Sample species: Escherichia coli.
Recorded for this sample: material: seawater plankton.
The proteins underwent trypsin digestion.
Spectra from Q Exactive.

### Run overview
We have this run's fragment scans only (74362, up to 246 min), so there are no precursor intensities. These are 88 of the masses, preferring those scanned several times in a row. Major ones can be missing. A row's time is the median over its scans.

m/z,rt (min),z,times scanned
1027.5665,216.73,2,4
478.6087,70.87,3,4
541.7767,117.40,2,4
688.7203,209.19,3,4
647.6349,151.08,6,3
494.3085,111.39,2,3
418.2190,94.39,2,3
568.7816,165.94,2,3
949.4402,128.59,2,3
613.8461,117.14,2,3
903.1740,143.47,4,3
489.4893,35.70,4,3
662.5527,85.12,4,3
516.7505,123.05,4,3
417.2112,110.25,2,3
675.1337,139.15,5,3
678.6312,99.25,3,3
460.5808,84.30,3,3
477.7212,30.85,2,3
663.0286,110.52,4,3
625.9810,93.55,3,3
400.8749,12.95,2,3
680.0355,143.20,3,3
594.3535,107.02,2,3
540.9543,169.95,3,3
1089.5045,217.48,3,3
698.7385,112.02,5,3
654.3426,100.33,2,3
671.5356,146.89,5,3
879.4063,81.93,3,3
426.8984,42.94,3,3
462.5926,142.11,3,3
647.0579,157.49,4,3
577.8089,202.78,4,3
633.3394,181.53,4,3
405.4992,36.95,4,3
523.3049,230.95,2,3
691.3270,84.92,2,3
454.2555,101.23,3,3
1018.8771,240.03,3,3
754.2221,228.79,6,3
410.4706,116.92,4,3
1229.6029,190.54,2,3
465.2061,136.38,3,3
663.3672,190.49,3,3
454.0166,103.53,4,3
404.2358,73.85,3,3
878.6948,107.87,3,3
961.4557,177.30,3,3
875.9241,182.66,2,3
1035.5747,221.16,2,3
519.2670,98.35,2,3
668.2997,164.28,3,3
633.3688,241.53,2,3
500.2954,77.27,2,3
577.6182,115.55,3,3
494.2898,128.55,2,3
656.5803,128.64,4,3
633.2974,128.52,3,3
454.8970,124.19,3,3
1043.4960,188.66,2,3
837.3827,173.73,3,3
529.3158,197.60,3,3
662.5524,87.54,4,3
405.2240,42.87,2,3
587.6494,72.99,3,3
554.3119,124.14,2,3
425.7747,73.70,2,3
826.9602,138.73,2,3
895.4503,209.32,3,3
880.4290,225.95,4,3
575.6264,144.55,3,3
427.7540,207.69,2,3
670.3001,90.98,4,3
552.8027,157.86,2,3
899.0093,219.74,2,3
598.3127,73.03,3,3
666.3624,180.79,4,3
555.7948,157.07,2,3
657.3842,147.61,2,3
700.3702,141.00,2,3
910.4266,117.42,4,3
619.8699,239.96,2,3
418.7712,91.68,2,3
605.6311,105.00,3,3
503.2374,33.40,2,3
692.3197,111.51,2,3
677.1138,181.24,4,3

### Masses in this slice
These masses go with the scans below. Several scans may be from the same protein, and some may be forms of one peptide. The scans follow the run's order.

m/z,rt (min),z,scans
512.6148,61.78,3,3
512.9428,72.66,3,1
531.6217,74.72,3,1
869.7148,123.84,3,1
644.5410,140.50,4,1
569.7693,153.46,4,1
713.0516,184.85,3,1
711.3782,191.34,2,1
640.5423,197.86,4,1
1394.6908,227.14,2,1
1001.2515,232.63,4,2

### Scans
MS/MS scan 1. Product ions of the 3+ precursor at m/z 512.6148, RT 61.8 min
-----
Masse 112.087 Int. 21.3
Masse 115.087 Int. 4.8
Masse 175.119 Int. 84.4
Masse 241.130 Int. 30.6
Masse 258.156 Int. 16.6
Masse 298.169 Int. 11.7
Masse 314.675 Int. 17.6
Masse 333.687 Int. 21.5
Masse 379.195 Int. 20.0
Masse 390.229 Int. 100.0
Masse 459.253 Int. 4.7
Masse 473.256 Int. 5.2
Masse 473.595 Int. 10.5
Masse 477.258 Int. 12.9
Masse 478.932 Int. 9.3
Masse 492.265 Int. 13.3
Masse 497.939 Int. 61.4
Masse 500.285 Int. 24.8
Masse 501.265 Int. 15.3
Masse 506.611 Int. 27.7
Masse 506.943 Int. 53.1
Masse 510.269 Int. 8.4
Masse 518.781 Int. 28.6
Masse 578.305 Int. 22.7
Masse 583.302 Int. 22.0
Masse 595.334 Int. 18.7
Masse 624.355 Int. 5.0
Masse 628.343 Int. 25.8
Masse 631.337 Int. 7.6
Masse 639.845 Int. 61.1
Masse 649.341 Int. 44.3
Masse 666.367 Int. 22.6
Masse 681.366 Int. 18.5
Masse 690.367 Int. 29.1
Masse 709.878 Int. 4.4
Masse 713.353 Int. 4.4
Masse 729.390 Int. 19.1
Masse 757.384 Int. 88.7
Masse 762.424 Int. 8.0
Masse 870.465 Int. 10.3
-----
Ion assignments: 175.12 -> y1; 595.33 -> y4; 298.17 -> y4^2+; 666.37 -> y5; 333.69 -> y5^2+; 390.23 -> y6^2+; 518.78 -> y8^2+; 583.30 -> y9^2+; 639.85 -> y10^2+; 478.93 -> y11^3+; 258.16 -> b2; 500.29 -> b4; 628.34 -> b5; 314.68 -> b5^2+; 757.38 -> b6; 379.20 -> b6^2+; 870.47 -> b7; 681.37 -> b11^2+; 477.26 -> y3-NH3; 578.31 -> y4-NH3; 649.34 -> y5-NH3; 762.42 -> y6-NH3; 510.27 -> y8-NH3^2+; 631.34 -> y10-NH3^2+; 241.13 -> b2-NH3; 729.39 -> a6; 506.61 -> precursor-H2O^3+; 506.94 -> precursor-NH3^3+; 112.09 -> Imm-R-NH3
Proposed peptide: TRLEQEIATYRR
Certainty: 99%
Other contenders: none

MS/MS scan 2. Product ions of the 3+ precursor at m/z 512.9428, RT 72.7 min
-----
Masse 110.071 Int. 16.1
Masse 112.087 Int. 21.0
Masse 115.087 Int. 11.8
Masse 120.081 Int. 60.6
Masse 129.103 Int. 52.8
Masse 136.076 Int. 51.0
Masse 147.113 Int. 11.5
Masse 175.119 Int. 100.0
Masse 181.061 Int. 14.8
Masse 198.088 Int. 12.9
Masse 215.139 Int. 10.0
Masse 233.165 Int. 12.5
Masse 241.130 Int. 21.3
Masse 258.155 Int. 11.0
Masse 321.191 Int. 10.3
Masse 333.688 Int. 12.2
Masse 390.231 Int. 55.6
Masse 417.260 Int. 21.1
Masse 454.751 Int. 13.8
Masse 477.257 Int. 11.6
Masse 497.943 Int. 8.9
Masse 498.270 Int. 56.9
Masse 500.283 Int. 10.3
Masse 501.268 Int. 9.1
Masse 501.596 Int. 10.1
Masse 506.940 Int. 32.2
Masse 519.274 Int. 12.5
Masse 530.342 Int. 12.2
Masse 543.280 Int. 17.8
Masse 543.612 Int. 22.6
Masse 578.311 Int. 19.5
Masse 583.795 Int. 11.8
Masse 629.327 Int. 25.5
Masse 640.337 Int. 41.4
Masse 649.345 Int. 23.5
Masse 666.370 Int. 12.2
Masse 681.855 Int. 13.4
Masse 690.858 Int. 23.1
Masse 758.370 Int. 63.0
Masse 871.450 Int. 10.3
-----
Against scan 1, this peptide measures about 0.98 Da heavier. The peaks in common include scan 1's b2, b4, y1, y5, y5^2+ and y6^2+. Shifted by that mass, divided by the ion's charge: scan 1's b5 to 629.33, b6 to 758.37, b7 to 871.45, b11^2+ to 681.86, y8^2+ to 519.27.
Ion assignments: 175.12 -> y1; 666.37 -> y5; 333.69 -> y5^2+; 390.23 -> y6^2+; 454.75 -> y7^2+; 519.27 -> y8^2+; 583.80 -> y9^2+; 640.34 -> y10^2+; 258.16 -> b2; 500.28 -> b4; 629.33 -> b5; 758.37 -> b6; 871.45 -> b7; 681.86 -> b11^2+; 477.26 -> y3-NH3; 578.31 -> y4-NH3; 649.35 -> y5-NH3; 241.13 -> b2-NH3; 506.94 -> precursor-H2O^3+; 112.09 -> Imm-R-NH3; 136.08 -> Imm-Y
Proposed peptide: TRLEQ[+0.9840]EIATYRR
Certainty: 99%
Other contenders: none

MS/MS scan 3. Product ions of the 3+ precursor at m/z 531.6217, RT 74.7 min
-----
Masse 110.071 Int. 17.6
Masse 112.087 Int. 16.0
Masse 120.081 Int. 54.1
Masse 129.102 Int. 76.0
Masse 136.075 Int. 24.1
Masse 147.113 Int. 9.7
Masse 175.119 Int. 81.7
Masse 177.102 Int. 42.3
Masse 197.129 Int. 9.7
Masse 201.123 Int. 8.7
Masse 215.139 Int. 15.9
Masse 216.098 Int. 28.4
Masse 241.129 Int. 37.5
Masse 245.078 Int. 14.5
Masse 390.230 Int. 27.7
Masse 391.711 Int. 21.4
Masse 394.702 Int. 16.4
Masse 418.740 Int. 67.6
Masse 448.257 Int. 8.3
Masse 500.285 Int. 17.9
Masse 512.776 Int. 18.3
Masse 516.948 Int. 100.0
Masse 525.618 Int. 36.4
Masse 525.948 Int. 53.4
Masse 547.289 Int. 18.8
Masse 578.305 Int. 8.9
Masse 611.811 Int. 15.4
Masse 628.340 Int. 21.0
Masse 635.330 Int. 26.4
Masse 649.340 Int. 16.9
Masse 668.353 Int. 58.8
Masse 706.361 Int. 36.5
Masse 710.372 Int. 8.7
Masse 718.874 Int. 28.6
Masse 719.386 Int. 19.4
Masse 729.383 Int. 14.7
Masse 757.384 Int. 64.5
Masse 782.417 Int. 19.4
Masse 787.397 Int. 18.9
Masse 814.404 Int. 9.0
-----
Compared with scan 1, the neutral mass is about 57.02 Da heavier. The peaks in common include scan 1's b4, b5, y1 and y6^2+. Moved by the same mass, divided by the ion's charge: that scan's b6 to 814.40, y8^2+ to 547.29, y9^2+ to 611.81, y10^2+ to 668.35.
Ion assignments: 175.12 -> y1; 390.23 -> y6^2+; 547.29 -> y8^2+; 611.81 -> y9^2+; 668.35 -> y10^2+; 500.29 -> b4; 628.34 -> b5; 814.40 -> b6; 578.31 -> y4-NH3; 649.34 -> y5-NH3; 241.13 -> b2-NH3; 525.62 -> precursor-H2O^3+; 525.95 -> precursor-NH3^3+; 112.09 -> Imm-R-NH3; 136.08 -> Imm-Y
Proposed peptide: TRLEQE[+57.0215]IATYRR
Certainty: 65%
Other contenders: another sequence or form (prob. 35%)

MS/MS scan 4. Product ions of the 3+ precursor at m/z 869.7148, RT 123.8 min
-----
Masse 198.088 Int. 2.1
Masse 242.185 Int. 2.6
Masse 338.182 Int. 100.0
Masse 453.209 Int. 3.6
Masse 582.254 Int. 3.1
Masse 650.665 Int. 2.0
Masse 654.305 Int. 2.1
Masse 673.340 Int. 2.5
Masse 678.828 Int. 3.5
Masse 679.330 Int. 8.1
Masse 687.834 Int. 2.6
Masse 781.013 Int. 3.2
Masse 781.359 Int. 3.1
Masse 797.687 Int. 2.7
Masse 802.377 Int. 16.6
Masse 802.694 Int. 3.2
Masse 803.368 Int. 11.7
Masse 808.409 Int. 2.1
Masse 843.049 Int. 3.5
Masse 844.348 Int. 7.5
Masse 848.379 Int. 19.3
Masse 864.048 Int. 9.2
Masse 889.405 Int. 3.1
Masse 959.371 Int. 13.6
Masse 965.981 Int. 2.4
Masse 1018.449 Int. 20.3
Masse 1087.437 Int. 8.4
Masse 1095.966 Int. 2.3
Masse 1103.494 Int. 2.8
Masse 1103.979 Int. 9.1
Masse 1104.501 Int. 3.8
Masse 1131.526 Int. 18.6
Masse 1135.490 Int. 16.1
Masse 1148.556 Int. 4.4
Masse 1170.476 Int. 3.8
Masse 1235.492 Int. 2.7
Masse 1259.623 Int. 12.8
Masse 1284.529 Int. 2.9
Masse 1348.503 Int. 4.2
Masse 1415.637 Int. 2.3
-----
Ion assignments: 338.18 -> y2; 453.21 -> y3; 582.25 -> y4; 844.35 -> y6; 959.37 -> y7; 1087.44 -> y8; 1348.50 -> y10; 802.38 -> b7; 889.41 -> b8; 1018.45 -> b9; 1131.53 -> b10; 1259.62 -> b11; 1135.49 -> b19^2+; 1170.48 -> y9-CH4SO; 678.83 -> b12-NH3^2+; 848.38 -> precursor-CH4SO^3+; 864.05 -> precursor-NH3^3+; 242.19 -> internal LK
Proposed peptide: SDQSRLDSELKNM[+15.9949]QDM[+31.9898]VEDYR
Certainty: 85%
Other contenders: another sequence or form (prob. 15%)

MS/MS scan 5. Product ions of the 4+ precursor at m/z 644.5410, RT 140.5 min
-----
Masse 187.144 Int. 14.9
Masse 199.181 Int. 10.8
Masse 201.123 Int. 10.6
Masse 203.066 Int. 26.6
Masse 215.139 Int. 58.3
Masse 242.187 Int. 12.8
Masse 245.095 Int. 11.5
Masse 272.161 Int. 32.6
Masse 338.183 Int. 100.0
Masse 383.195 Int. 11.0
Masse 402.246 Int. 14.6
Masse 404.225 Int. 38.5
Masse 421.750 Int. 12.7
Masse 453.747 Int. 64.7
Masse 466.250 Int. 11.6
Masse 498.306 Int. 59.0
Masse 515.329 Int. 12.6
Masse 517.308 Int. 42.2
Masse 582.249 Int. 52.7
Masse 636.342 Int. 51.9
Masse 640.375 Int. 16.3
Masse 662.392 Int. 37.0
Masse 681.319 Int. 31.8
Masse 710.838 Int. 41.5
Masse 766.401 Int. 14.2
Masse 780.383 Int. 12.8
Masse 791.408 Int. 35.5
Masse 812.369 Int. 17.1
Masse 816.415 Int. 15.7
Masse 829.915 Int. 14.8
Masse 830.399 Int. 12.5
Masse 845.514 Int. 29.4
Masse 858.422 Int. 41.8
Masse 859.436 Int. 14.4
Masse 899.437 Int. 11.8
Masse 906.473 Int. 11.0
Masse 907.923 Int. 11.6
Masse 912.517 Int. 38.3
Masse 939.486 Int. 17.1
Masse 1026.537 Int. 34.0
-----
Relative to scan 4, the neutral mass is about 31.99 Da lighter. Shared peaks include scan 4's y2 and y4. Shifted by that mass: that scan's y6 to 812.37.
Ion assignments: 338.18 -> y2; 582.25 -> y4; 681.32 -> y5; 812.37 -> y6; 203.07 -> b2
Proposed peptide: SDQSRLDSELKNM[+15.9949]QDMVEDYR
Certainty: 70%
Other contenders: SDQSRLDSELKNMQDM[+15.9949]VEDYR (prob. 15%)
These differ only in where the modification sits.

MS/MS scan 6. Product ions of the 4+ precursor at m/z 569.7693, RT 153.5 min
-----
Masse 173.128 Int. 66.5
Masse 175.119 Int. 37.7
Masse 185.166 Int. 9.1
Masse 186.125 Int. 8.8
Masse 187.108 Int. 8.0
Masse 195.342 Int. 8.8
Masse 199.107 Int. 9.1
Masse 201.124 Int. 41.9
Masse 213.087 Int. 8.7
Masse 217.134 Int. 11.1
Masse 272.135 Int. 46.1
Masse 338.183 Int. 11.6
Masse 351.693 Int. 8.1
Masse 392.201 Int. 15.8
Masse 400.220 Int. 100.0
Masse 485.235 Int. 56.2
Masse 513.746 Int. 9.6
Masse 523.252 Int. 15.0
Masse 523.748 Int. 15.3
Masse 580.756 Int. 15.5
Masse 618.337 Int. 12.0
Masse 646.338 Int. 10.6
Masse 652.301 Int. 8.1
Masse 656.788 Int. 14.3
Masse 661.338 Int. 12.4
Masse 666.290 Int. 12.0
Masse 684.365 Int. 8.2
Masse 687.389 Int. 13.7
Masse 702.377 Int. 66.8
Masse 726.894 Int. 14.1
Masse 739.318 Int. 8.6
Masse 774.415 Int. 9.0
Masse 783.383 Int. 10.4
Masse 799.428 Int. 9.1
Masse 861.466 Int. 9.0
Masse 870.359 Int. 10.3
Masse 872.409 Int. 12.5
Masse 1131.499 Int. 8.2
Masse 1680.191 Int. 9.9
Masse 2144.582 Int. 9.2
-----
Ion assignments: 175.12 -> y1; 702.38 -> y6; 351.69 -> y6^2+; 799.43 -> y7; 400.22 -> y7^2+; 646.34 -> b5; 783.38 -> b6; 392.20 -> b6^2+; 523.25 -> b8^2+; 580.76 -> b9^2+; 739.32 -> b12^2+; 684.37 -> y6-H2O; 666.29 -> b11-NH3^2+; 618.34 -> a5; 173.13 -> internal TV-CO; 199.11 -> internal PT; 201.12 -> internal TV
Proposed peptide: NR[+14.0157]DFVHFDDTSEPPTETVR
Certainty: 25%
Other contenders: NRD[+14.0157]FVHFDDTSEPPTETVR (prob. 10%); another sequence or form (prob. 65%)
These differ only in where the modification sits.
Source protein: Alpha-2-macroglobulin (A2M, Q7SIH1, Bos taurus), a common contaminant, if the peptide is right

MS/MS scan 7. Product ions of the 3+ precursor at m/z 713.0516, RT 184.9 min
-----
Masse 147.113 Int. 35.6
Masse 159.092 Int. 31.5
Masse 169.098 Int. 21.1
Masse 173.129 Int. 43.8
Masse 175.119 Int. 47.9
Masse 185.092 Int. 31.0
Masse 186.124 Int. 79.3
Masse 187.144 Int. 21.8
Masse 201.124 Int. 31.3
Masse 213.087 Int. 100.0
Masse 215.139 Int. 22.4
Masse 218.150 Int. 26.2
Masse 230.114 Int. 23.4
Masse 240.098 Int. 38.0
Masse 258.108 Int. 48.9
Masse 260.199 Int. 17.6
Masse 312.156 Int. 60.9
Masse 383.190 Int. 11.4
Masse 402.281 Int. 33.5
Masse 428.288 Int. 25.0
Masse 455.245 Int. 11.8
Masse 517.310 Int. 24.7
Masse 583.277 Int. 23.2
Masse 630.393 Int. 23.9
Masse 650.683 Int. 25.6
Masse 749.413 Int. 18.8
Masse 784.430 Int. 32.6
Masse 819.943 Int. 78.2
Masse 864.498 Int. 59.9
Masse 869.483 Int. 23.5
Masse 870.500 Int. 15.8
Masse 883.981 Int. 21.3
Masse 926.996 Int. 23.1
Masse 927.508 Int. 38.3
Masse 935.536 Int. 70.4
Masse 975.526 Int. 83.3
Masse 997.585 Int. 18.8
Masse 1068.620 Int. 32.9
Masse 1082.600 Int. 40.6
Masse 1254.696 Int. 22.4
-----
Ion assignments: 175.12 -> y1; 402.28 -> y3; 517.31 -> y4; 630.39 -> y5; 864.50 -> y7; 935.54 -> y8; 1082.60 -> y9; 819.94 -> y14^2+; 883.98 -> y15^2+; 258.11 -> b2; 927.51 -> b8; 240.10 -> b2-H2O; 455.25 -> b8-H2O^2+; 230.11 -> a2
Proposed peptide: EQIKSLNNQFASFIDKVR
Certainty: 99%
Other contenders: none

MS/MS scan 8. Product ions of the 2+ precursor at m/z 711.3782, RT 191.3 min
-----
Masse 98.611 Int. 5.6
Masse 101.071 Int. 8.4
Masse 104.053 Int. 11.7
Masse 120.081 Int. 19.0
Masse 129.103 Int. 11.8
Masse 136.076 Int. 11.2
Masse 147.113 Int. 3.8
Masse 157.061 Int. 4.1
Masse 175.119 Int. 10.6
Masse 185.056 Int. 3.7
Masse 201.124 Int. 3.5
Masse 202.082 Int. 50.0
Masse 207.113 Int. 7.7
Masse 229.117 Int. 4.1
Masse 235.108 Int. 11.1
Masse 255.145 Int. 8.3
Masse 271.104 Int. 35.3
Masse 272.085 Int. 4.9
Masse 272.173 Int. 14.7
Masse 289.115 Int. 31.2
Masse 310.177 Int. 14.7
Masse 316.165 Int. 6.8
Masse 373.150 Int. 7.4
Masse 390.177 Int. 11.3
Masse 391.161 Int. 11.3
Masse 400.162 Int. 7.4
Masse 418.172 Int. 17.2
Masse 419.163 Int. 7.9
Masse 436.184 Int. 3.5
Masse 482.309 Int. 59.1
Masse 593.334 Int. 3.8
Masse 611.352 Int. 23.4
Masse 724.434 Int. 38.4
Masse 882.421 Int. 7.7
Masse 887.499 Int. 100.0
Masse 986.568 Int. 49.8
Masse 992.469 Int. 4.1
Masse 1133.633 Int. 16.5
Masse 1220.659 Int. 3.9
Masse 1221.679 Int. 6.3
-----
Ion assignments: 175.12 -> y1; 272.17 -> y2; 482.31 -> y4; 611.35 -> y5; 724.43 -> y6; 887.50 -> y7; 986.57 -> y8; 1133.63 -> y9; 1220.66 -> y10; 202.08 -> b2; 289.12 -> b3; 436.18 -> b4; 255.15 -> y2-NH3; 185.06 -> b2-NH3; 271.10 -> b3-H2O; 272.09 -> b3-NH3; 418.17 -> b4-H2O; 207.11 -> internal SF-CO; 235.11 -> internal SF; 120.08 -> Imm-F; 136.08 -> Imm-Y
Proposed peptide: SNSFVYLEPLPR
Certainty: 99%
Other contenders: none
Source protein: Alpha-2-macroglobulin (A2M, Q7SIH1, Bos taurus), a common contaminant

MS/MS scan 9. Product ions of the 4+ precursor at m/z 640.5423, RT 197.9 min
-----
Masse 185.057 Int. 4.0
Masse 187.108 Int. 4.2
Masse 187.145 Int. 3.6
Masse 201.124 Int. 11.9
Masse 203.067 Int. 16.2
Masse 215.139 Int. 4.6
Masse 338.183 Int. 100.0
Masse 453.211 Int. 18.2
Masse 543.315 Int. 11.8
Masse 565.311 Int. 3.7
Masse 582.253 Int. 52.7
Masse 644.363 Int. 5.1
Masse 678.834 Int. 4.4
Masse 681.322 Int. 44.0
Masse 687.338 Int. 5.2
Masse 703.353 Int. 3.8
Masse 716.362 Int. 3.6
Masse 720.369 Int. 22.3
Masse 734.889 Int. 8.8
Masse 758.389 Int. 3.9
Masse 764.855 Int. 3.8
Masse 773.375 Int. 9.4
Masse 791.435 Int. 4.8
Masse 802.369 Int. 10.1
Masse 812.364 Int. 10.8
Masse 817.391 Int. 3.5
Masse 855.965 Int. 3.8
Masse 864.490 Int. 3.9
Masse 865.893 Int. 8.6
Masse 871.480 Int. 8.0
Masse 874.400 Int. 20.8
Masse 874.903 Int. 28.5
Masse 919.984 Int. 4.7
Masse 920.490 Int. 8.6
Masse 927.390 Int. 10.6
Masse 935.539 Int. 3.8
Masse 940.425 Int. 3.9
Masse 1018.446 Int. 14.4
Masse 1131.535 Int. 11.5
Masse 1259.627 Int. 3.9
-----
Compared with scan 4, the neutral mass is about 47.98 Da lighter. Recurring here: scan 4's b7, b9, b10, b11, y2, y3 and y4.
Ion assignments: 338.18 -> y2; 453.21 -> y3; 582.25 -> y4; 681.32 -> y5; 812.36 -> y6; 927.39 -> y7; 203.07 -> b2; 687.34 -> b6; 802.37 -> b7; 1018.45 -> b9; 1131.54 -> b10; 1259.63 -> b11; 874.40 -> b15^2+; 185.06 -> b2-H2O; 865.89 -> b15-NH3^2+; 874.90 -> b15^2+ isotope
Proposed peptide: SDQSRLDSELKNMQDMVEDYR
Certainty: 99%
Other contenders: none

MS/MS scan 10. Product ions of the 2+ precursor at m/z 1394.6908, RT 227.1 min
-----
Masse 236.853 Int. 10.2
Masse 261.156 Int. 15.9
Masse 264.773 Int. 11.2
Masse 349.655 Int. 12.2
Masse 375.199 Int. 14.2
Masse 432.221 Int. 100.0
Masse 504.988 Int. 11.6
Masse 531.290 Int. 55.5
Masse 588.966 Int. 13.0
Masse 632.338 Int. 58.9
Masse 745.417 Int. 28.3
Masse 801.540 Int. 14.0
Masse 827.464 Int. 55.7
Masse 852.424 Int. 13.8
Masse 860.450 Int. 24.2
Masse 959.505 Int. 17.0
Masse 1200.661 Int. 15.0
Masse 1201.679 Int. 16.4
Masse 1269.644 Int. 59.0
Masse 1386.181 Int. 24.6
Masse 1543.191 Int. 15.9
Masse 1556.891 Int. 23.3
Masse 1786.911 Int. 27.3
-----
Ion assignments: 261.16 -> y2; 375.20 -> y3; 432.22 -> y4; 531.29 -> y5; 632.34 -> y6; 745.42 -> y7; 860.45 -> y8; 1200.66 -> y11; 1786.91 -> y16; 1269.64 -> y22^2+; 1386.18 -> precursor-NH3^2+
Proposed peptide: YSPYYNTIDDLKDQIVDLTVGNNK
Certainty: 99%
Other contenders: none

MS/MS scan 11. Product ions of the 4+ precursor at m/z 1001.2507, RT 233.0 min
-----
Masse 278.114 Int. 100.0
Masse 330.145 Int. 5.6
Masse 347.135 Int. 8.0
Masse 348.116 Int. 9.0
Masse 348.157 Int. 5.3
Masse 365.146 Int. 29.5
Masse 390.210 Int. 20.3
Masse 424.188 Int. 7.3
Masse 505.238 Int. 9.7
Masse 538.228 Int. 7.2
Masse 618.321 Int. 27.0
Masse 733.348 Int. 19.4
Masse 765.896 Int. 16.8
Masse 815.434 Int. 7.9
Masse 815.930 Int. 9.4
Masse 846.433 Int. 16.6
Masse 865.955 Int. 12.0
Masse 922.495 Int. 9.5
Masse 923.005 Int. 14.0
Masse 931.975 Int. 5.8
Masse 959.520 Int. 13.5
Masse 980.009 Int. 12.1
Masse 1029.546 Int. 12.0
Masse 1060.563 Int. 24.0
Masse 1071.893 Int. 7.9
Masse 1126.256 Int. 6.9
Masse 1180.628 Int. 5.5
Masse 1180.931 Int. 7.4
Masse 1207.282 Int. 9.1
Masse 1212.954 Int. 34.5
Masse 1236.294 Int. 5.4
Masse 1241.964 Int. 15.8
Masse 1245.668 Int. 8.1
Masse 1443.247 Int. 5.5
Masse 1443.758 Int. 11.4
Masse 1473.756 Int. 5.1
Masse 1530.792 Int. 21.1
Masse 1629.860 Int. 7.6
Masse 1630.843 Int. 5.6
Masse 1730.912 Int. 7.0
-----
Ion assignments: 390.21 -> y3; 505.24 -> y4; 618.32 -> y5; 733.35 -> y6; 846.43 -> y7; 959.52 -> y8; 1060.56 -> y9; 1630.84 -> y14; 815.93 -> y14^2+; 1180.93 -> y30^3+; 931.98 -> y32^4+; 278.11 -> b2; 365.15 -> b3; 347.14 -> b3-H2O; 348.12 -> b3-NH3; 330.15 -> internal YSP-H2O; 348.16 -> internal YSP; 424.19 -> internal PYY; 538.23 -> internal PYYN
Proposed peptide: NYSPYYNTIDDLKDQIVDLTVGNNK[+58.0055]TLLDIDNTR
Certainty: 30%
Other contenders: another sequence or form (prob. 70%)

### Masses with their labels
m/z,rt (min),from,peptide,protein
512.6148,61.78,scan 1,TRLEQEIATYRR,-
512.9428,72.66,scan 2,TRLEQ[+0.9840]EIATYRR,-
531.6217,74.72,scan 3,TRLEQE[+57.0215]IATYRR (uncertain),-
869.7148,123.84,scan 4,SDQSRLDSELKNM[+15.9949]QDM[+31.9898]VEDYR,-
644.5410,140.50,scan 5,SDQSRLDSELKNM[+15.9949]QDMVEDYR (site uncertain),-
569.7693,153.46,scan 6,NR[+14.0157]DFVHFDDTSEPPTETVR (only a guess),"A2M of Bos taurus, a contaminant, if the peptide is right"
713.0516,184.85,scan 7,EQIKSLNNQFASFIDKVR,-
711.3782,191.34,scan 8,SNSFVYLEPLPR,"A2M of Bos taurus, a contaminant"
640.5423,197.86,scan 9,SDQSRLDSELKNMQDMVEDYR,-
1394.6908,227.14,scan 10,YSPYYNTIDDLKDQIVDLTVGNNK,-
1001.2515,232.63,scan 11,NYSPYYNTIDDLKDQIVDLTVGNNK[+58.0055]TLLDIDNTR (only a guess),-